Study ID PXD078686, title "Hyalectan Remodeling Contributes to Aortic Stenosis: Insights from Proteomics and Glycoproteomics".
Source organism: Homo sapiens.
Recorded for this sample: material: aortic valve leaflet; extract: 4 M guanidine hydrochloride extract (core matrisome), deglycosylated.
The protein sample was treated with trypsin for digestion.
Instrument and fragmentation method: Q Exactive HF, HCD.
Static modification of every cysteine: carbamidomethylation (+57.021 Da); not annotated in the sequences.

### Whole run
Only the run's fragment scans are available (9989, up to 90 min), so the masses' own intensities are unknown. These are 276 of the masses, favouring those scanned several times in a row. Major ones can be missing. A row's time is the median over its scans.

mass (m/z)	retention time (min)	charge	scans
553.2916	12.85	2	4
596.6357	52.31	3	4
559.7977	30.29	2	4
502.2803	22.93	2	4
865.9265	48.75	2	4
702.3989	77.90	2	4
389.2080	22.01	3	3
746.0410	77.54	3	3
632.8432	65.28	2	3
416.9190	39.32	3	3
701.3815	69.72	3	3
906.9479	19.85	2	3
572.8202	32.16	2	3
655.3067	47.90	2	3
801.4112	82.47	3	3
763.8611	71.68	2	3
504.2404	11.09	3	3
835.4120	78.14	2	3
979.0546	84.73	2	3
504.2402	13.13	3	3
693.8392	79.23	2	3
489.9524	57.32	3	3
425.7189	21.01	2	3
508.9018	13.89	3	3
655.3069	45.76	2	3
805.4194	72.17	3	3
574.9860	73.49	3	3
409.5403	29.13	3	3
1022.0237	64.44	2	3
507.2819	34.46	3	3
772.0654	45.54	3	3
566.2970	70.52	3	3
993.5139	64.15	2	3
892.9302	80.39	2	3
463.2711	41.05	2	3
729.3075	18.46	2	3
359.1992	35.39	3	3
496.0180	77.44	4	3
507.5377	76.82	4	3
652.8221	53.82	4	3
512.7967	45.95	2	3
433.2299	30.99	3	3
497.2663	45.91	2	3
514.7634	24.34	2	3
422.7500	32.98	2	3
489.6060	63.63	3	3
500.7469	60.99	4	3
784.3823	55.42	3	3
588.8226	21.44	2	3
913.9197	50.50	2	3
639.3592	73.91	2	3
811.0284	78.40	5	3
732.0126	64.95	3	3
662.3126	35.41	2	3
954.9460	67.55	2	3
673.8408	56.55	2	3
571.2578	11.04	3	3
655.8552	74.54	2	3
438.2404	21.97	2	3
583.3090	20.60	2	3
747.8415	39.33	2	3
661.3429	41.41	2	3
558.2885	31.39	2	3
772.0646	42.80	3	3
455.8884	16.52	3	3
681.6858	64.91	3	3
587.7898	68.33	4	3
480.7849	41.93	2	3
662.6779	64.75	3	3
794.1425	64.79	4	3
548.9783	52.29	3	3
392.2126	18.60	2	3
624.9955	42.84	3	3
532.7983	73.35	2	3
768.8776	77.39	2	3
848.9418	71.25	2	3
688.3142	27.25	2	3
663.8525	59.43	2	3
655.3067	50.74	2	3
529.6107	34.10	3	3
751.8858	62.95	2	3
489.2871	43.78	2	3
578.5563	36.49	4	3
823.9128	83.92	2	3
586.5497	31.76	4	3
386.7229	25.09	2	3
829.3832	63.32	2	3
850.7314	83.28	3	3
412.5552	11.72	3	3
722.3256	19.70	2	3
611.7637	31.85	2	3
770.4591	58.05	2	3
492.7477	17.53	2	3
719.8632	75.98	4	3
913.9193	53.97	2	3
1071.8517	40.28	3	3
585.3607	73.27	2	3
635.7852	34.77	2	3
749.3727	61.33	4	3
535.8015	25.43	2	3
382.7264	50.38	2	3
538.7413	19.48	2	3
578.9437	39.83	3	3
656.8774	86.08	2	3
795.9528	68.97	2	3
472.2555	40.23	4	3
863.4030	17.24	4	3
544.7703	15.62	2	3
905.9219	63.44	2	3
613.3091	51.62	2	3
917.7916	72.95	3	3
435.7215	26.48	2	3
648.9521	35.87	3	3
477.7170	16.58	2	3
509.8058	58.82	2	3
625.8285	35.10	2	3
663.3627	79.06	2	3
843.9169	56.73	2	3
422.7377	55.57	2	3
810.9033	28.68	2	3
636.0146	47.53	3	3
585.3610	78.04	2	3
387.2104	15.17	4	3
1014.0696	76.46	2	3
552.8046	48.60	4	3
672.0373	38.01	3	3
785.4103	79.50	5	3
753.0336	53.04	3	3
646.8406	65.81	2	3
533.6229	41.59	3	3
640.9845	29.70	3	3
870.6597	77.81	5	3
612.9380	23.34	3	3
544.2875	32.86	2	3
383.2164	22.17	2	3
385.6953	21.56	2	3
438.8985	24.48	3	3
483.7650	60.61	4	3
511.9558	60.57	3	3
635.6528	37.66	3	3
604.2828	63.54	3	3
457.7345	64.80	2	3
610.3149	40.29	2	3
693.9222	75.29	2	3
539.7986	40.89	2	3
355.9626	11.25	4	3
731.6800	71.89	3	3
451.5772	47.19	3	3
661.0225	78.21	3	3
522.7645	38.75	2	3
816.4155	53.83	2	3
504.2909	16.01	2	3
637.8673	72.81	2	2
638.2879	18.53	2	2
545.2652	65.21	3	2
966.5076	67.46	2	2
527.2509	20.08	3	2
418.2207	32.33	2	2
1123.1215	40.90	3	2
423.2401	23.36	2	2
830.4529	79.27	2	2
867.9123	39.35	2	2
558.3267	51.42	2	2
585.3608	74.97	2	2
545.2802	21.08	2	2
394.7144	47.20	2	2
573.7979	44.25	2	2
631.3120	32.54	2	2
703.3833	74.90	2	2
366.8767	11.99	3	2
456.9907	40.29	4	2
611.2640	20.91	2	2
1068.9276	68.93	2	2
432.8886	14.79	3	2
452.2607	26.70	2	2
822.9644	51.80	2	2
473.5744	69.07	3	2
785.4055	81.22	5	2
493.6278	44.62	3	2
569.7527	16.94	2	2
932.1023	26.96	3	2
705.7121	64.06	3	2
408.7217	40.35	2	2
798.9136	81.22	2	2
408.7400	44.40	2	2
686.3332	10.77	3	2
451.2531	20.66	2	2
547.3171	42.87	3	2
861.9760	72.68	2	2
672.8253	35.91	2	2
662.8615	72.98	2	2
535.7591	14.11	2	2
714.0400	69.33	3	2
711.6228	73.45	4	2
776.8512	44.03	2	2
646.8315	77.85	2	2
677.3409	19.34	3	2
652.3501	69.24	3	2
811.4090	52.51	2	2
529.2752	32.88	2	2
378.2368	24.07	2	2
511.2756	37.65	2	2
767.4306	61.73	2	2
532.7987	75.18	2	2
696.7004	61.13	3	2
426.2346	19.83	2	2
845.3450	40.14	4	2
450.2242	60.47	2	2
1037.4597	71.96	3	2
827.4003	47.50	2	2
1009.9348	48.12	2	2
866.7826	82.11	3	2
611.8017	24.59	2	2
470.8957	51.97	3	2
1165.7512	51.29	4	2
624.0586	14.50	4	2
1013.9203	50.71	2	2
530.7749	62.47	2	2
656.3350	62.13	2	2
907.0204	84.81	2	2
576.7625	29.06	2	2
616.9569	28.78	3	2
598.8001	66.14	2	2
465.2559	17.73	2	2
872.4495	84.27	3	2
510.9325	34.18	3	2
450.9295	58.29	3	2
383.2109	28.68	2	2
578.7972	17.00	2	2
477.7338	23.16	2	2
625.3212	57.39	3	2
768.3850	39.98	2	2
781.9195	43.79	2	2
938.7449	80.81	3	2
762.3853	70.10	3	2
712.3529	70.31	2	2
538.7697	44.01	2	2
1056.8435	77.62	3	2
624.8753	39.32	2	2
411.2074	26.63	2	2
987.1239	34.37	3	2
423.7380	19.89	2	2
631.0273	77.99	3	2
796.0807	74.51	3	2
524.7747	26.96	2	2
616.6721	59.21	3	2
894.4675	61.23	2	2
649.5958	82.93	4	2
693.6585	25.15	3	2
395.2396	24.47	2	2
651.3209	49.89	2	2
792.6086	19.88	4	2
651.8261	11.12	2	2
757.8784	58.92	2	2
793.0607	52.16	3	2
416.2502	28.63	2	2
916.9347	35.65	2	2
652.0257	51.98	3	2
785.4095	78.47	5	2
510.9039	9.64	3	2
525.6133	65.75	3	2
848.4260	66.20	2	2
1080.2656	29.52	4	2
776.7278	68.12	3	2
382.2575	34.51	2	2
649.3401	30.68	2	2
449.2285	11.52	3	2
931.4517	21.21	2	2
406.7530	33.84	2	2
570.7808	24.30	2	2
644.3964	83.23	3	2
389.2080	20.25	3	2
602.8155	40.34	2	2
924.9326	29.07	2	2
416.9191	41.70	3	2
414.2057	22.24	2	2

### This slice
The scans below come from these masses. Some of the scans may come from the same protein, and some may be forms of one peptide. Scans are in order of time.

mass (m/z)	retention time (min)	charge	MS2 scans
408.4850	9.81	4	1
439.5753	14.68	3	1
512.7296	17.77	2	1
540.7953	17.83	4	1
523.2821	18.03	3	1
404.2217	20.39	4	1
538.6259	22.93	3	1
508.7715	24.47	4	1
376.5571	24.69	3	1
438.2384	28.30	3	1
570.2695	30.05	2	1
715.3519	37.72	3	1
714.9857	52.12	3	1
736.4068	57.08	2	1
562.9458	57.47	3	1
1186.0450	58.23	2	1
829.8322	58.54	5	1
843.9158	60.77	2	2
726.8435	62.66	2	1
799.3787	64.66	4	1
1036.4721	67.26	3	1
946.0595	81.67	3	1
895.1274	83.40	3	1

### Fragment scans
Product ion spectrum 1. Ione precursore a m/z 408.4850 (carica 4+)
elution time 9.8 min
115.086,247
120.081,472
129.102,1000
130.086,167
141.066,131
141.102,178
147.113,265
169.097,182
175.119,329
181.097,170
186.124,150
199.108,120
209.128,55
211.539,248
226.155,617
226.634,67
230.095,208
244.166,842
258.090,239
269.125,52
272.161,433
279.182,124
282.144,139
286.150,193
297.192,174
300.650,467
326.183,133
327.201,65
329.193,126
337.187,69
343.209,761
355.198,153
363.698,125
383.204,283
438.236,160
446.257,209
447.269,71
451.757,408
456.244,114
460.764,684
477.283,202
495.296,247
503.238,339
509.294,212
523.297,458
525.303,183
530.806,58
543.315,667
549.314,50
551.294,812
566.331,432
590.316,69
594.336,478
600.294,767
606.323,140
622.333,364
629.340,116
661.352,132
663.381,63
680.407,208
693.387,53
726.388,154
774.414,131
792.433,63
Suggested sequence: EPAPTAPKKPAPTTPK
ID confidence: 0.90
Protein: Proteoglycan 4 (PRG4, Q92954)
Fragment matches:
y_1-H2O+	129.10
y_1-NH3+	130.09
y_1+	147.11
a_2+	199.11
y_2-H2O+	226.16
y_2+	244.17
y_5++	272.16
int APK	297.19
y_3-H2O+	327.20
int PAPTA	438.24
y_4+	446.26
b_9-H2O++	451.76
b_9++	460.76
int PTAPK	495.30
b_10++	509.29
y_5-H2O+	525.30
y_5+	543.32
y_7-H2O+	693.39
b_8-H2O+	774.41
b_8+	792.43

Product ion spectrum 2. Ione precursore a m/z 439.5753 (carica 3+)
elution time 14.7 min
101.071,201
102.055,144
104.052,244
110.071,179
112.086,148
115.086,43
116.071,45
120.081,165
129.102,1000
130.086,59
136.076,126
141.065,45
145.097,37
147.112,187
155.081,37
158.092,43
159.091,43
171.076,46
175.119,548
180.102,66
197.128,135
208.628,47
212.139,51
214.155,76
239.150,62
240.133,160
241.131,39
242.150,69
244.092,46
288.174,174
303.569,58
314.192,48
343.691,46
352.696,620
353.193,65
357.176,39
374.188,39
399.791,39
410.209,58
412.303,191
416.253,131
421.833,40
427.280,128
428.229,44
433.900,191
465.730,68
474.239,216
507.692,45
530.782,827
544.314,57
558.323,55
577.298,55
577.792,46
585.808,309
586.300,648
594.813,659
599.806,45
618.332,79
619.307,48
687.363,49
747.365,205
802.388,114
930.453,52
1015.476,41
Suggested sequence: KQLQDEMLRR
ID confidence: 0.99
Protein: Prelamin-A/C (LMNA, P02545)
Fragment matches:
immonium Q	101.07
immonium E	102.06
immonium M	104.05
immonium R-NH3	112.09
b_2-H2O++	120.08
y_1-NH3+	158.09
y_1+	175.12
int QL-CO	214.16
b_2-H2O+	239.15
b_2-NH3+	240.13
int QL	242.15
int QD	244.09
y_4++	288.17
y_2-NH3+	314.19
y_5-H2O++	343.69
y_5++	352.70
int LQD	357.18
y_6++	410.21
y_3-NH3+	427.28
prec-NH3+++	433.90
y_7-NH3++	465.73
y_7++	474.24
y_8++	530.78
y_4-NH3+	558.32
y_9-H2O++	585.81
y_9-NH3++	586.30
y_9++	594.81
y_5-NH3+	687.36
y_6-NH3+	802.39
y_7-NH3+	930.45

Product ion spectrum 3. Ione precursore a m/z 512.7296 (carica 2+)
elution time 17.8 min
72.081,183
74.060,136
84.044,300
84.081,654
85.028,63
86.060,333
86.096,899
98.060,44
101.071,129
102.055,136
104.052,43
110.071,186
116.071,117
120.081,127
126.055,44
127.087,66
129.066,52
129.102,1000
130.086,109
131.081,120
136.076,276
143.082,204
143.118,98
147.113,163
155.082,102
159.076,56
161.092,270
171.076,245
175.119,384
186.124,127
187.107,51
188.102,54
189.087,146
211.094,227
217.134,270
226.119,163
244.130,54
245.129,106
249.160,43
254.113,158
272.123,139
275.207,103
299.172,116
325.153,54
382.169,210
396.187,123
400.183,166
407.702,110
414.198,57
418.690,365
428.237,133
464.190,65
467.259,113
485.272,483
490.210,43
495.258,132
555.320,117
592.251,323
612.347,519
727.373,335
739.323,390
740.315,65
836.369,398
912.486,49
Suggested sequence: TSPFQCER
ID confidence: 0.99
Protein: Fibulin-7 (FBLN7, Q53RD9)
Fragment matches:
a_1+	74.06
immonium E-H2O	84.04
immonium Q	101.07
immonium E	102.06
immonium F	120.08
a_2+	161.09
b_2-H2O+	171.08
y_1+	175.12
b_2+	189.09
y_6++	418.69
y_3+	464.19
y_4+	592.25
y_5+	739.32
y_6+	836.37

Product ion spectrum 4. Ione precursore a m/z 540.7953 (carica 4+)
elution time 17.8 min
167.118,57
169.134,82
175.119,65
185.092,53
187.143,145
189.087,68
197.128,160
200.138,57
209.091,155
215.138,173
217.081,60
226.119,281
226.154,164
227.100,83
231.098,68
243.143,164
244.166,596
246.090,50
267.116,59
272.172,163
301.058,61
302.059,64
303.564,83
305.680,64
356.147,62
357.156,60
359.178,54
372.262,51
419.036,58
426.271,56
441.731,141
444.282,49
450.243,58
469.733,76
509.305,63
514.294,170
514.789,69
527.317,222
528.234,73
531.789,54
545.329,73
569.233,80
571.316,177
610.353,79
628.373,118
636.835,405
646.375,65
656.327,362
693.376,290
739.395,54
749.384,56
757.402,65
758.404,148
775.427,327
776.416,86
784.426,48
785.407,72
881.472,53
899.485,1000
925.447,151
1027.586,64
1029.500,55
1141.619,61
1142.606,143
Suggested sequence: KTITTTEIMNKPEETAKPK
ID confidence: 0.99
Protein: Proteoglycan 4 (PRG4, Q92954)
Fragment matches:
int TI-CO	187.14
int TI-H2O	197.13
int AK	200.14
int TI	215.14
y_2-H2O+	226.15
int TE	231.10
int NK	243.14
y_2+	244.17
int MN	246.09
int PEE	356.15
int IMN	359.18
y_3+	372.26
b_4-H2O+	426.27
y_8-NH3++	441.73
b_4+	444.28
y_8++	450.24
y_9++	514.29
b_5-H2O+	527.32
int PEETA	528.23
b_5+	545.33
y_10++	571.32
b_6-H2O+	628.37
y_11++	636.84
b_6+	646.38
int PEETAK	656.33
y_12++	693.38
y_13-NH3++	749.38
b_7-H2O+	757.40
b_7+	775.43
y_7-H2O+	784.43
y_7-NH3+	785.41
y_8-H2O+	881.47
y_8+	899.49
y_9+	1027.59
y_10+	1141.62

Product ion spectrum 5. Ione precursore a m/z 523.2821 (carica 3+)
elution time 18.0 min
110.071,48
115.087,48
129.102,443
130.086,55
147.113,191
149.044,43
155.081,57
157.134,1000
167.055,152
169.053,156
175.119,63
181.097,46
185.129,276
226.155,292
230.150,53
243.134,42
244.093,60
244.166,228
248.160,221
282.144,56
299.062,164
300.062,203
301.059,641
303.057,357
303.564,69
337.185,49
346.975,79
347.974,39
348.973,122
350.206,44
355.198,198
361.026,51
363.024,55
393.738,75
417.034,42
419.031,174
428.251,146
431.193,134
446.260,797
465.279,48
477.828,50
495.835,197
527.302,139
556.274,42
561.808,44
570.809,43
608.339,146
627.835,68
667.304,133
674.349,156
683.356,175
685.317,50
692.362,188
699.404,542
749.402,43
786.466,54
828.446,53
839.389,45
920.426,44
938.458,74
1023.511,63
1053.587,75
Suggested sequence: ALENSPKEPGVPTTK
ID confidence: 0.99
Protein: Proteoglycan 4 (PRG4, Q92954)
Fragment matches:
y_1-H2O+	129.10
y_1-NH3+	130.09
y_1+	147.11
int PG	155.08
a_2+	157.13
b_2+	185.13
int PK	226.16
y_2-H2O+	230.15
int LE	243.13
int EN	244.09
y_2+	248.16
int PKE-H2O	337.19
y_7++	350.21
int PKE	355.20
y_4-H2O+	428.25
y_4+	446.26
y_10++	527.30
y_11-H2O++	561.81
y_11++	570.81
int PKEPGV	608.34
y_12++	627.84
y_13-H2O++	683.36
y_13++	692.36
y_7+	699.40
y_8+	828.45
b_10+	1023.51
y_10+	1053.59

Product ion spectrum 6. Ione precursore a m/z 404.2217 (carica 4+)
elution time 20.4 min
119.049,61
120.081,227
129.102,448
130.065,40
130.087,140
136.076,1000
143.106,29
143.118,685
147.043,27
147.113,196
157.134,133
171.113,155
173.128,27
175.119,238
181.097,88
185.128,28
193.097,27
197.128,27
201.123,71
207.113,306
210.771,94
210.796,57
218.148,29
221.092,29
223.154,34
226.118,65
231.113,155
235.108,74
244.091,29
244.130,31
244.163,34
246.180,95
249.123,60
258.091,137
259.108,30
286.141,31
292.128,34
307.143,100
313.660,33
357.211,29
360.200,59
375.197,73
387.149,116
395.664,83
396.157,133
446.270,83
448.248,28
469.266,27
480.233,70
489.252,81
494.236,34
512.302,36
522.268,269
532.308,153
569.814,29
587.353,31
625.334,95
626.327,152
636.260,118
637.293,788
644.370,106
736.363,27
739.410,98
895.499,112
Suggested sequence: LAYQDKGVLHNEVK
ID confidence: 0.99
Protein: Proteoglycan 4 (PRG4, Q92954)
Fragment matches:
y_1-H2O+	129.10
y_1-NH3+	130.09
immonium Y	136.08
y_1+	147.11
a_2+	157.13
b_2+	185.13
y_2+	246.18
y_3-H2O+	357.21
int LHNE	494.24
y_9++	512.30
y_10++	569.81
y_11-NH3++	625.33
y_5+	626.33
y_6+	739.41
y_8+	895.50

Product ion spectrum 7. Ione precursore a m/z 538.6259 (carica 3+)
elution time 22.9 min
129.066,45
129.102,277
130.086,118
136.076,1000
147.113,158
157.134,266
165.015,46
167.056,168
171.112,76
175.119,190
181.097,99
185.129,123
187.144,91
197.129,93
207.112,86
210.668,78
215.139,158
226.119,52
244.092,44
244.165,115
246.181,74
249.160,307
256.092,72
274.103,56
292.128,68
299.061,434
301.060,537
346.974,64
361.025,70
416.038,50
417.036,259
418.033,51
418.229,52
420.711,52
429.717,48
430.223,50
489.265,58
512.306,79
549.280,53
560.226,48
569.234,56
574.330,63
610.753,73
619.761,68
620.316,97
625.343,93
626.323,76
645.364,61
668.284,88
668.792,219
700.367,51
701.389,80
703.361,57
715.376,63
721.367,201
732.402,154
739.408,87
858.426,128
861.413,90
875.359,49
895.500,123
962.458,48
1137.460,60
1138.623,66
Same neutral mass as scan 6, at another charge, but 3 min later. Recurring here: scan 6's b_2+, y_1+, y_2+, y_5+, y_6+, y_8+ and y_9++.
Suggested sequence: LAYQDKGVLHNEVK
ID confidence: 0.99
Protein: Proteoglycan 4 (PRG4, Q92954)
Fragment matches:
y_1-H2O+	129.10
y_1-NH3+	130.09
immonium Y	136.08
y_1+	147.11
a_2+	157.13
b_2+	185.13
y_2+	246.18
b_8-NH3++	429.72
y_4+	489.27
y_9++	512.31
y_5+	626.32
y_12++	715.38
y_6+	739.41
b_8-NH3+	858.43
y_8+	895.50
y_10+	1138.62

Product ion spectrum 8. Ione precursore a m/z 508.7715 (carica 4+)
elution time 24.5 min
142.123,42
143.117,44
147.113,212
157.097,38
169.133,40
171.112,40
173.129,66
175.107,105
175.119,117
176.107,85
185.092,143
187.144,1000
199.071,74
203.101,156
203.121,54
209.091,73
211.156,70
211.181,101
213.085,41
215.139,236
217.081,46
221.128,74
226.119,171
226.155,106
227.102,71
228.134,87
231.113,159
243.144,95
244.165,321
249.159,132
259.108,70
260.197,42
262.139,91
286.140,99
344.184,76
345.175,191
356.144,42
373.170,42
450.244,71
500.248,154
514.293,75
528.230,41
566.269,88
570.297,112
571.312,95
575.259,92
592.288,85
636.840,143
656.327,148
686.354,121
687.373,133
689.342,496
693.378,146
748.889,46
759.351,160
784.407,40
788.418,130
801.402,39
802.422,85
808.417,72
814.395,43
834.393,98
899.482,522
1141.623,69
Compared with scan 4, this peptide measures about 128.10 Da lighter. The peaks in common include scan 4's y_2+, y_8+, y_8++, y_9++, y_10+, y_10++, y_11++ and y_12++.
Suggested sequence: TITTTEIMNKPEETAKPK
ID confidence: 0.99
Protein: Proteoglycan 4 (PRG4, Q92954)
Fragment matches:
y_1+	147.11
a_2+	187.14
b_2+	215.14
y_2-H2O+	226.16
y_2+	244.17
int TEI	344.18
int PEE	356.14
y_8++	450.24
y_9++	514.29
int PEETA	528.23
y_10++	571.31
y_11++	636.84
int PEETAK	656.33
y_12++	693.38
y_13-H2O++	748.89
y_7-H2O+	784.41
y_7+	802.42
y_14++	808.42
y_8+	899.48
y_10+	1141.62

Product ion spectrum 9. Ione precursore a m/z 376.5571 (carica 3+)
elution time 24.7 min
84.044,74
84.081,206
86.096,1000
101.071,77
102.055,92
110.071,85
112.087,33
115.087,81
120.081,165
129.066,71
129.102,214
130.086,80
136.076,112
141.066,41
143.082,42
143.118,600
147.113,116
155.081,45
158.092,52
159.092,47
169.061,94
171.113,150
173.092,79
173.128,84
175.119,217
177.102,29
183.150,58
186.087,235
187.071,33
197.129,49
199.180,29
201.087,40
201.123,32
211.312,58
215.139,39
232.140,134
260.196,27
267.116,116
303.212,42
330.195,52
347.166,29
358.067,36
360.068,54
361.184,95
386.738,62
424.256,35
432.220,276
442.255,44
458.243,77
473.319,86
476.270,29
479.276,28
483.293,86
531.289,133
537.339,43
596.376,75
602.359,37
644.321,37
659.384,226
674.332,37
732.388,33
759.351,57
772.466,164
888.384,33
Suggested sequence: GLGQLGEAVKR
ID confidence: 0.99
Protein: Soluble scavenger receptor cysteine-rich domain-containing protein SSC5D (SSC5D, A1L4H1)
Fragment matches:
immonium E-H2O	84.04
immonium K-NH3	84.08
immonium L/I	86.10
immonium Q	101.07
immonium E	102.06
immonium R-NH3	112.09
a_2+	143.12
y_1-NH3+	158.09
int GE-H2O	169.06
b_2+	171.11
int EA-CO	173.09
y_1+	175.12
int GQ	186.09
int GE	187.07
int EA	201.09
y_2+	303.21
y_6++	330.20
y_7++	386.74
y_8-NH3++	442.26
y_4+	473.32
y_9++	479.28
y_5+	602.36
y_6+	659.38
y_7+	772.47

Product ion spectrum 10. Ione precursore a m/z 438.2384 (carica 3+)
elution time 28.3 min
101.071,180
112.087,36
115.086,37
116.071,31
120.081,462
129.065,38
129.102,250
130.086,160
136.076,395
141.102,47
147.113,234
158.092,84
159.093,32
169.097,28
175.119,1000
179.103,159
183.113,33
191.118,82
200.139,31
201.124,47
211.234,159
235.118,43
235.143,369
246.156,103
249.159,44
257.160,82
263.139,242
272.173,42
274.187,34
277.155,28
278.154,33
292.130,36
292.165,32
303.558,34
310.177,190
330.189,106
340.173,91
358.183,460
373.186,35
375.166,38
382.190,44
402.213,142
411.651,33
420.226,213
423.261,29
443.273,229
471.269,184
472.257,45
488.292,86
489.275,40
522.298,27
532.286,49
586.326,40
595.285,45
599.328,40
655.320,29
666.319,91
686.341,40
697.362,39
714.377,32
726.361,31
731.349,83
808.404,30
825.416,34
Suggested sequence: RGGSIQQYIYK
ID confidence: 0.99
Protein: Proteoglycan 4 (PRG4, Q92954)
Fragment matches:
immonium Q	101.07
immonium R-NH3	112.09
y_1-H2O+	129.10
y_1-NH3+	130.09
immonium Y	136.08
y_1+	147.11
y_2-H2O+	292.17
y_2+	310.18
a_4+	330.19
b_4-H2O+	340.17
b_4+	358.18
y_3+	423.26
a_5+	443.27
b_5+	471.27
y_4+	586.33
b_6+	599.33
y_5-NH3+	697.36
y_5+	714.38
y_6-NH3+	825.42

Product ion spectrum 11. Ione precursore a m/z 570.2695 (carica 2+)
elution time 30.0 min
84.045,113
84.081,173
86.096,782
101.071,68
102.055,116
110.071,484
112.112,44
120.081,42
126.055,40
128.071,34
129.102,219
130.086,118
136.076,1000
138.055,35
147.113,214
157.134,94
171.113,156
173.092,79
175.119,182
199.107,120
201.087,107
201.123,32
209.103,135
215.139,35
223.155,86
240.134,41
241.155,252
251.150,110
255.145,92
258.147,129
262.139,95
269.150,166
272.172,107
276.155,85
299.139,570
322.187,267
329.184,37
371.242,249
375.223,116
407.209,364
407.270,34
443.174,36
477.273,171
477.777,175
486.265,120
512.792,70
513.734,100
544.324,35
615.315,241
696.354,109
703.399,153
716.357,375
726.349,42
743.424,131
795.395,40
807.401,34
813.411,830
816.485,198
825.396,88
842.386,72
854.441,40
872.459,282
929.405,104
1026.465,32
Suggested sequence: YYPTEDVPR
ID confidence: 0.99
Protein: Large ribosomal subunit protein eL6 (RPL6, Q02878)
Fragment matches:
immonium E-H2O	84.05
immonium E	102.06
immonium Y	136.08
y_1+	175.12
y_2-NH3+	255.15
y_2+	272.17
a_2+	299.14
y_3+	371.24
y_7++	407.21
int PTED	443.17
y_4+	486.27
y_5+	615.32
y_6+	716.36
y_7-H2O+	795.40
y_7+	813.41

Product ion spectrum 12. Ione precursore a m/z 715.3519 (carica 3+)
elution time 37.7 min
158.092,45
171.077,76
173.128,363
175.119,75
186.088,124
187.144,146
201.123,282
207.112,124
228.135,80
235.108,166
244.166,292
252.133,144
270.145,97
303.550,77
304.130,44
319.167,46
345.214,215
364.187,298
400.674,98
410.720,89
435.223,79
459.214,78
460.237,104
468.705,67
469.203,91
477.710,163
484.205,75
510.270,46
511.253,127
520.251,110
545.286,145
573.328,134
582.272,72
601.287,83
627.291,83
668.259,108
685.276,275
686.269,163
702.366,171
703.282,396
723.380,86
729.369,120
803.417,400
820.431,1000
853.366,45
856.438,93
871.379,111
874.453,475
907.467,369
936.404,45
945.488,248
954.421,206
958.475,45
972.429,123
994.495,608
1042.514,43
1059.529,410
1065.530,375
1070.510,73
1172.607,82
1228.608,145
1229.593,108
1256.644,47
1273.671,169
Suggested sequence: EDKESNPATINAATELDTPK
ID confidence: 0.99
Protein: Tenascin (TNC, P24821)
Fragment matches:
int NA-CO	158.09
int NA	186.09
int IN	228.14
y_2+	244.17
int PAT-H2O	252.13
int PAT	270.15
y_3+	345.21
b_7++	400.67
y_4+	460.24
b_9-H2O++	477.71
b_4-H2O+	484.21
y_5+	573.33
b_12-NH3++	627.29
b_6-H2O+	685.28
b_6-NH3+	686.27
y_6+	702.37
b_6+	703.28
y_7+	803.42
b_8-H2O+	853.37
y_8-H2O+	856.44
b_8+	871.38
y_8+	874.45
y_9+	945.49
b_9-H2O+	954.42
b_9+	972.43
y_10-NH3+	1042.51
y_10+	1059.53
y_11+	1172.61
y_12-NH3+	1256.64
y_12+	1273.67

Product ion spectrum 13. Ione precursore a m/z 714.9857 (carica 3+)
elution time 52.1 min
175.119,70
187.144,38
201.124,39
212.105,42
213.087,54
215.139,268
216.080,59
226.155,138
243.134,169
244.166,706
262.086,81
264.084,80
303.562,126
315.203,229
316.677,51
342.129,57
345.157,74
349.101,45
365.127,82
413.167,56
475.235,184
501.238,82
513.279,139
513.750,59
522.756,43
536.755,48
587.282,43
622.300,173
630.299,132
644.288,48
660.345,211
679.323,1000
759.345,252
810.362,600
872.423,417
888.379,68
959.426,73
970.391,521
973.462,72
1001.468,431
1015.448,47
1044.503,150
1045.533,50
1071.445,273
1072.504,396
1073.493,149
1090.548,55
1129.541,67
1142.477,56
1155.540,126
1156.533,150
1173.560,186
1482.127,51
Suggested sequence: IENRFPDEATCMGFCAPK
ID confidence: 0.99
Protein: Tissue factor pathway inhibitor 2 (TFPI2, P48307)
Fragment matches:
int PD	213.09
a_2+	215.14
y_2-H2O+	226.16
b_2+	243.13
y_2+	244.17
int TC	262.09
y_3+	315.20
int PDE	342.13
int CMG	349.10
int GFC	365.13
int PDEA	413.17
y_4+	475.24
b_8++	501.24
b_4+	513.28
b_9++	536.76
b_10++	587.28
y_5+	622.30
b_5+	660.35
y_6+	679.32
y_7+	810.36
b_7+	872.42
y_8+	970.39
b_8+	1001.47
y_9+	1071.45
b_9+	1072.50
y_10+	1142.48
b_10-H2O+	1155.54
b_10-NH3+	1156.53
b_10+	1173.56

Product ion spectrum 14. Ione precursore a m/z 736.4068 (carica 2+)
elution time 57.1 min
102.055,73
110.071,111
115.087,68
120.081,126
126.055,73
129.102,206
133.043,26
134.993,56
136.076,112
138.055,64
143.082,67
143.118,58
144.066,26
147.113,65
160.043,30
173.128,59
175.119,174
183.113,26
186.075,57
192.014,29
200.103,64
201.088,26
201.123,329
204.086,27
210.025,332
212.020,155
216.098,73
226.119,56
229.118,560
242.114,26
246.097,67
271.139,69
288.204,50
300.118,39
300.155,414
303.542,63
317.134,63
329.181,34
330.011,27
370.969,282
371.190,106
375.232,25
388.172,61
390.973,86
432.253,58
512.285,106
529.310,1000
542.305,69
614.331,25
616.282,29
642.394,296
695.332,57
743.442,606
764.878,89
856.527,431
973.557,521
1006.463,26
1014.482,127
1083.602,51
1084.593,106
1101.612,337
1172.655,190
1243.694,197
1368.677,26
Suggested sequence: VEAAQN(deam)LTLPGSLR selected as M+2
ID confidence: 0.75
Other candidates: VEAAQ(deam)NLTLPGSLR selected as M+2 (0.10); something else (0.15)
Protein: Tenascin (TNC, P24821)
Fragment matches (best match):
immonium E	102.06
int AA-CO	115.09
int AA	143.08
y_1+	175.12
int AQ	200.10
int EA	201.09
a_2+	201.12
b_2+	229.12
int PGS	242.11
int AAQ	271.14
y_2+	288.20
b_3+	300.16
b_4+	371.19
y_3+	375.23
y_4+	432.25
y_5-NH3+	512.29
y_5+	529.31
y_6+	642.39
y_7+	743.44
y_8+	856.53

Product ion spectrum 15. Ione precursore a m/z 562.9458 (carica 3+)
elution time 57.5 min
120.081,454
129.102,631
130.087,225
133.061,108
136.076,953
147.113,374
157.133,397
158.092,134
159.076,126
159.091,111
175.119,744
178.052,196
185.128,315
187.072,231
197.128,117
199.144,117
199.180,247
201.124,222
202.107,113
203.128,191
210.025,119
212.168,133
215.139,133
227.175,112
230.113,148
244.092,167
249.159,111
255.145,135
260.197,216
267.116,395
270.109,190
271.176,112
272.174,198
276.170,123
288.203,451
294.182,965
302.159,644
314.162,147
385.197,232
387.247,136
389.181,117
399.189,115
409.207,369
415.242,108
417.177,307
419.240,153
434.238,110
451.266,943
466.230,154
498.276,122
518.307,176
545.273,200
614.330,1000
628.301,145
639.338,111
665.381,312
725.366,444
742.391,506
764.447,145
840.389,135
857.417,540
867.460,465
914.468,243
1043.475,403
Suggested sequence: KSNQERSNECLPPK
ID confidence: 0.60
Other candidates: something else (0.40)
Protein: Ataxin-1 (ATXN1, P54253), if the peptide is right
Fragment matches:
y_1-H2O+	129.10
y_1-NH3+	130.09
y_1+	147.11
y_5+	614.33
b_6-H2O+	725.37
y_7-NH3+	840.39
y_7+	857.42

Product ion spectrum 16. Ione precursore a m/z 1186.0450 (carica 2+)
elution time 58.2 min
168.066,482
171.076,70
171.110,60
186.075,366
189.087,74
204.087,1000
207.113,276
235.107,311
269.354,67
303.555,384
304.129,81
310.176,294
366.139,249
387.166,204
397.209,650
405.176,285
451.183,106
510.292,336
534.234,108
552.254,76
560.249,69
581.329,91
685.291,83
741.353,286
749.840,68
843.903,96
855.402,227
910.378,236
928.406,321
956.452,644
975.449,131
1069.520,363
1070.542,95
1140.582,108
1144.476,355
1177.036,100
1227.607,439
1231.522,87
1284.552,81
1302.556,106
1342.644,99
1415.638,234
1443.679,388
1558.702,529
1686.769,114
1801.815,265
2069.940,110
Suggested sequence: SFSTFDKDTDSAITNCALSYK
ID confidence: 0.99
Protein: Tenascin (TNC, P24821)
Fragment matches:
int ST-H2O	171.08
int ST	189.09
a_2+	207.11
b_2+	235.11
b_3-H2O+	304.13
y_2+	310.18
y_3+	397.21
b_4-H2O+	405.18
int STFD	451.18
y_4+	510.29
b_5-H2O+	552.25
y_5+	581.33
b_6+	685.29
y_6+	741.35
b_14-H2O++	749.84
y_15++	843.90
y_7+	855.40
b_8-H2O+	910.38
b_8+	928.41
y_8+	956.45
y_9+	1069.52
y_10+	1140.58
b_10+	1144.48
prec-H2O++	1177.04
y_11+	1227.61
b_11+	1231.52
b_12-H2O+	1284.55
b_12+	1302.56
y_12+	1342.64
b_13+	1415.64
y_13+	1443.68
y_14+	1558.70
y_15+	1686.77
y_16+	1801.82

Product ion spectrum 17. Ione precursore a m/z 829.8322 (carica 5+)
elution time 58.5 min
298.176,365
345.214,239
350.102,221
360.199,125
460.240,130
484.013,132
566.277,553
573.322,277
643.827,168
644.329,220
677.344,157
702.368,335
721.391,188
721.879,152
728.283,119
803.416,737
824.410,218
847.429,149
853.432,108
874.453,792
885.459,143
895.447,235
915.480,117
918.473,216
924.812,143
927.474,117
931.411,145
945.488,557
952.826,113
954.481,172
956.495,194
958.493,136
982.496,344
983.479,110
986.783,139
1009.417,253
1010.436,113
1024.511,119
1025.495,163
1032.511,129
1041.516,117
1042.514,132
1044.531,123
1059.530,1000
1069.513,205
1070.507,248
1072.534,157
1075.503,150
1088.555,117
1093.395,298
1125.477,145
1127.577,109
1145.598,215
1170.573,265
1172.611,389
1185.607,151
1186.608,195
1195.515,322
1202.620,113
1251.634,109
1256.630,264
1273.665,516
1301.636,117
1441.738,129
Relative to scan 12, the neutral mass is about 2001.09 Da heavier. Shared peaks include that scan's y_5+, y_6+, y_7+, y_8+, y_9+, y_10+, y_11+ and y_12+.
Suggested sequence: TTLTGLRPGTEYGIGVSAVKEDKESNPATINAATELDTPK
ID confidence: 0.90
Protein: Tenascin (TNC, P24821)
Fragment matches:
b_3-H2O+	298.18
y_3+	345.21
y_4+	460.24
y_5+	573.32
y_6+	702.37
b_14-H2O++	721.88
y_7+	803.42
y_8+	874.45
y_9-H2O+	927.47
y_9+	945.49
y_10-H2O+	1041.52
y_10-NH3+	1042.51
y_10+	1059.53
y_20++	1072.53
y_21-H2O++	1127.58
y_11+	1172.61
y_12-NH3+	1256.63
y_12+	1273.67
Looks chimeric with: LKDLNSQADSLMTSSAFDTSQVK, 3+, precursor 829.41. Ions: y_6+ 677.34, y_7+ 824.41, y_8+ 895.45, y_10+ 1069.51, y_11+ 1170.57, b_11+ 1185.61

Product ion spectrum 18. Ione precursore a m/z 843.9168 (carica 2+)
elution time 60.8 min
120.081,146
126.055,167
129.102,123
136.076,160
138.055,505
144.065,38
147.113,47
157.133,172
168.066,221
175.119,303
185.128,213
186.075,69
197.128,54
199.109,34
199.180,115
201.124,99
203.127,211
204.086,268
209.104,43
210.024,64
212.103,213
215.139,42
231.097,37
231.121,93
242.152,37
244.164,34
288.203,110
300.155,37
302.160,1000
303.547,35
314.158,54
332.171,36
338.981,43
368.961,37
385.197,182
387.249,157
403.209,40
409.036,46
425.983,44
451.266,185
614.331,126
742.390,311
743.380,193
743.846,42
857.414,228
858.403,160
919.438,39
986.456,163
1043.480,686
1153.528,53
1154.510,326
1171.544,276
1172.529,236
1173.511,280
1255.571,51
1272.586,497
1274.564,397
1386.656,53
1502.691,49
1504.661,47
Suggested sequence: KSNQERSNECLPPK
ID confidence: 0.90
Protein: Ataxin-1 (ATXN1, P54253)
Fragment matches:
y_1-H2O+	129.10
y_1+	147.11
b_2-NH3+	199.11
y_2+	244.16
y_5+	614.33
b_6+	743.38
y_7+	857.41

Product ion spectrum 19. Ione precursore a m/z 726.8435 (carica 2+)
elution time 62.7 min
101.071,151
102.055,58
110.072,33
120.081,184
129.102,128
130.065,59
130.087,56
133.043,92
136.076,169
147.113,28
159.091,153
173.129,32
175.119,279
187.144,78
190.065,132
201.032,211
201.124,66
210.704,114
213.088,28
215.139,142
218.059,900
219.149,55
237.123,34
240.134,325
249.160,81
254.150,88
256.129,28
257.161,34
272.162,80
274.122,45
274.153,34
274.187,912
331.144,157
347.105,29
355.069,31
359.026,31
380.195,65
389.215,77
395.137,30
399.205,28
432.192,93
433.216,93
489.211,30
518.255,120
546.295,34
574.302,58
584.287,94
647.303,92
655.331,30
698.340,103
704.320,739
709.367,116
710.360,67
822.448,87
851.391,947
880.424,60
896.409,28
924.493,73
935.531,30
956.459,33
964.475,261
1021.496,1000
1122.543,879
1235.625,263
Suggested sequence: GCLTGLFGEEDVR
ID confidence: 0.99
Protein: Interleukin-17D (IL17D, Q8TAD2)
Fragment matches:
immonium E	102.06
immonium F	120.08
immonium C(cam)	133.04
y_1+	175.12
int LT-CO	187.14
a_2+	190.07
int LT	215.14
b_2+	218.06
int LTG-H2O	254.15
y_2-NH3+	257.16
int LTG	272.16
int CL	274.12
y_2+	274.19
b_3+	331.14
y_3+	389.22
b_4+	432.19
b_5+	489.21
y_4+	518.26
b_6-H2O+	584.29
y_5+	647.30
y_6+	704.32
y_7+	851.39
y_8+	964.48
y_9+	1021.50
y_10+	1122.54
y_11+	1235.63

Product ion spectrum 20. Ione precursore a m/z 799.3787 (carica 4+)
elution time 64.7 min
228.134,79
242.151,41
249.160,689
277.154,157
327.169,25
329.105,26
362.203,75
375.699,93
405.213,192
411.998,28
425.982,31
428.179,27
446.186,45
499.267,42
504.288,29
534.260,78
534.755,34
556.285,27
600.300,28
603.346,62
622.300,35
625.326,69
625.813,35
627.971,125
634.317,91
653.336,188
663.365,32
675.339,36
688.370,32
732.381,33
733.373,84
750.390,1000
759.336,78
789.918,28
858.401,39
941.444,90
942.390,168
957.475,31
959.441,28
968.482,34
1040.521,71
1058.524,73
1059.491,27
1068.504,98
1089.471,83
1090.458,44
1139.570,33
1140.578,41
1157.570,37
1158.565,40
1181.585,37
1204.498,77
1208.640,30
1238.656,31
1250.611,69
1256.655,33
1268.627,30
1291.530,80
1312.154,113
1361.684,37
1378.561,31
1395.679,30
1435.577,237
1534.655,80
Suggested sequence: none found

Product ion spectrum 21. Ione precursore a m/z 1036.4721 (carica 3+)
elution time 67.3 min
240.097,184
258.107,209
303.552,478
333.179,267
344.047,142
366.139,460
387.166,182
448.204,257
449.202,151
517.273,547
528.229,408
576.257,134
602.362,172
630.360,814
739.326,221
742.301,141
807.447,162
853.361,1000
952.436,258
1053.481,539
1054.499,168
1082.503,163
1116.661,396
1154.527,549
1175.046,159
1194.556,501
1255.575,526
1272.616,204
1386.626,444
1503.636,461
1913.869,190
Suggested sequence: EQFCPPPPQIPN(deam)AQNMTTTVNYQDGEK selected as M+2
ID confidence: 0.35
Other candidates: EQFCPPPPQIPNAQN(deam)MTTTVNYQDGEK selected as M+2 (0.25); EQFCPPPPQIPNAQNMTTTVNYQDGEK selected as M+3 (0.20); EQFCPPPPQIPNAQ(deam)NMTTTVNYQDGEK selected as M+2 (0.05)
Protein: Complement factor H-related protein 5 (CFHR5, Q9BXR6)
Fragment matches (best match):
b_2-H2O+	240.10
b_2+	258.11
y_3+	333.18
b_3-H2O+	387.17
y_4+	448.20
int PPPPQ	517.27
y_5+	576.26
int PPPPQI	630.36
y_6+	739.33
b_6-NH3+	742.30
y_7+	853.36
y_8+	952.44
y_9+	1053.48
y_10+	1154.53
b_10+	1194.56
y_11+	1255.58
y_12+	1386.63

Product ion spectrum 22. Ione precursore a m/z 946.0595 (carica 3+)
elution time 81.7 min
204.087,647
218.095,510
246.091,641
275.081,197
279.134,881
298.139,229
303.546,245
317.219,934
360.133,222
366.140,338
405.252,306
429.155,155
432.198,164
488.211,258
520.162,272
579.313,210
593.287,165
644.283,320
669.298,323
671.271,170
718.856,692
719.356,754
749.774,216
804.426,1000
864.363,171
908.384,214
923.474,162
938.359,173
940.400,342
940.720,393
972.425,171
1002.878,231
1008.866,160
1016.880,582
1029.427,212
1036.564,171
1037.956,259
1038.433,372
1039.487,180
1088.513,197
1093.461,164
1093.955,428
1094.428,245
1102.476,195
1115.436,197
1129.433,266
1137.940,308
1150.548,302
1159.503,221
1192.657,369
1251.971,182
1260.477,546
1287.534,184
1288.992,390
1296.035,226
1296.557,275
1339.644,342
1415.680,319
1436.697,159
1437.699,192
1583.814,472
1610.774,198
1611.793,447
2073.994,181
Suggested sequence: none found

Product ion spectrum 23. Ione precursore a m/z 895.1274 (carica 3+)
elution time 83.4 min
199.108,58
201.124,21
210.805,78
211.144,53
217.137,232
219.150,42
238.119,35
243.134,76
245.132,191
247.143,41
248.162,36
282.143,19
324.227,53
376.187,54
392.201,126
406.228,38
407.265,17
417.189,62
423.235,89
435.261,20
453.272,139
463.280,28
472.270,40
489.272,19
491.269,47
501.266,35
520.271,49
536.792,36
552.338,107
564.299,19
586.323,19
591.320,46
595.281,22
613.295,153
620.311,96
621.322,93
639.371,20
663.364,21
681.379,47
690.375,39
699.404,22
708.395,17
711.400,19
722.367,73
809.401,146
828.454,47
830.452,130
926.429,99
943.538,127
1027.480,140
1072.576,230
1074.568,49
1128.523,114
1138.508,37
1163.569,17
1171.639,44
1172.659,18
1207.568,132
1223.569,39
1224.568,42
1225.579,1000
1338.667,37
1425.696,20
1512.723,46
Suggested sequence: MLFVEPILEVSSLPTTN(deam)STTNSATK selected as M+2
ID confidence: 0.85
Other candidates: something else (0.15)
Protein: Plasma protease C1 inhibitor (SERPING1, P05155)
Fragment matches:
a_2+	217.14
b_2+	245.13
y_2+	248.16
int PIL	324.23
int FVE	376.19
b_3+	392.20
y_4+	406.23
int EPIL	453.27
int LFVE	489.27
b_4+	491.27
y_5+	520.27
int PILEV	552.34
b_5+	620.31
y_6+	621.32
int PILEVS	639.37
y_7+	722.37
y_8+	809.40
b_7+	830.45
b_8+	943.54
b_9+	1072.58
b_10+	1171.64
y_12+	1223.57
y_12+ isotope	1224.57
y_12+ 2nd isotope	1225.58

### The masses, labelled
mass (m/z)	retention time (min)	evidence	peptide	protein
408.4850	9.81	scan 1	EPAPTAPKKPAPTTPK	PRG4
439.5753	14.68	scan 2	KQLQDEMLRR	LMNA
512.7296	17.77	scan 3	TSPFQCER	FBLN7
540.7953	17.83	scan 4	KTITTTEIMNKPEETAKPK	PRG4
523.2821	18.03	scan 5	ALENSPKEPGVPTTK	PRG4
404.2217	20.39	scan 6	LAYQDKGVLHNEVK	PRG4
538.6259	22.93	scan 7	LAYQDKGVLHNEVK	PRG4
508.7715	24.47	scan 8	TITTTEIMNKPEETAKPK	PRG4
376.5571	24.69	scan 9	GLGQLGEAVKR	SSC5D
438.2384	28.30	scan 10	RGGSIQQYIYK	PRG4
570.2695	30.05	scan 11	YYPTEDVPR	RPL6
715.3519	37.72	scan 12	EDKESNPATINAATELDTPK	TNC
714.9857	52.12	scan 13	IENRFPDEATCMGFCAPK	TFPI2
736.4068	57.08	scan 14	VEAAQN(deam)LTLPGSLR selected as M+2 (uncertain)	TNC
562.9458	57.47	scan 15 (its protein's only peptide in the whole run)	KSNQERSNECLPPK (uncertain)	ATXN1, if the peptide is right (rests on one peptide)
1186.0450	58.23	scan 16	SFSTFDKDTDSAITNCALSYK	TNC
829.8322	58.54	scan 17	TTLTGLRPGTEYGIGVSAVKEDKESNPATINAATELDTPK	TNC
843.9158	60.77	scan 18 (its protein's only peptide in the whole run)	KSNQERSNECLPPK	ATXN1 (rests on one peptide)
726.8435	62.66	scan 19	GCLTGLFGEEDVR	IL17D
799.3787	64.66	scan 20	unassigned	-
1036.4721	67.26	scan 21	EQFCPPPPQIPN(deam)AQNMTTTVNYQDGEK selected as M+2 (uncertain)	CFHR5
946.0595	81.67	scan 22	unassigned	-
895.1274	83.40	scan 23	MLFVEPILEVSSLPTTN(deam)STTNSATK selected as M+2	SERPING1

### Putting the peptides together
- Scans 1, 4, 5, 6, 7, 8 and 10: 6 peptides of Proteoglycan 4 (PRG4, Q92954). These scans cover residues 481-496, 888-902, 990-1008, 1264-1274 and 1325-1338 of its 1404 residues.
- Scans 12, 14, 16 and 17: 4 peptides of Tenascin (TNC, P24821). These scans cover residues 950-989, 1387-1400 and 2121-2141 of its 2201 residues.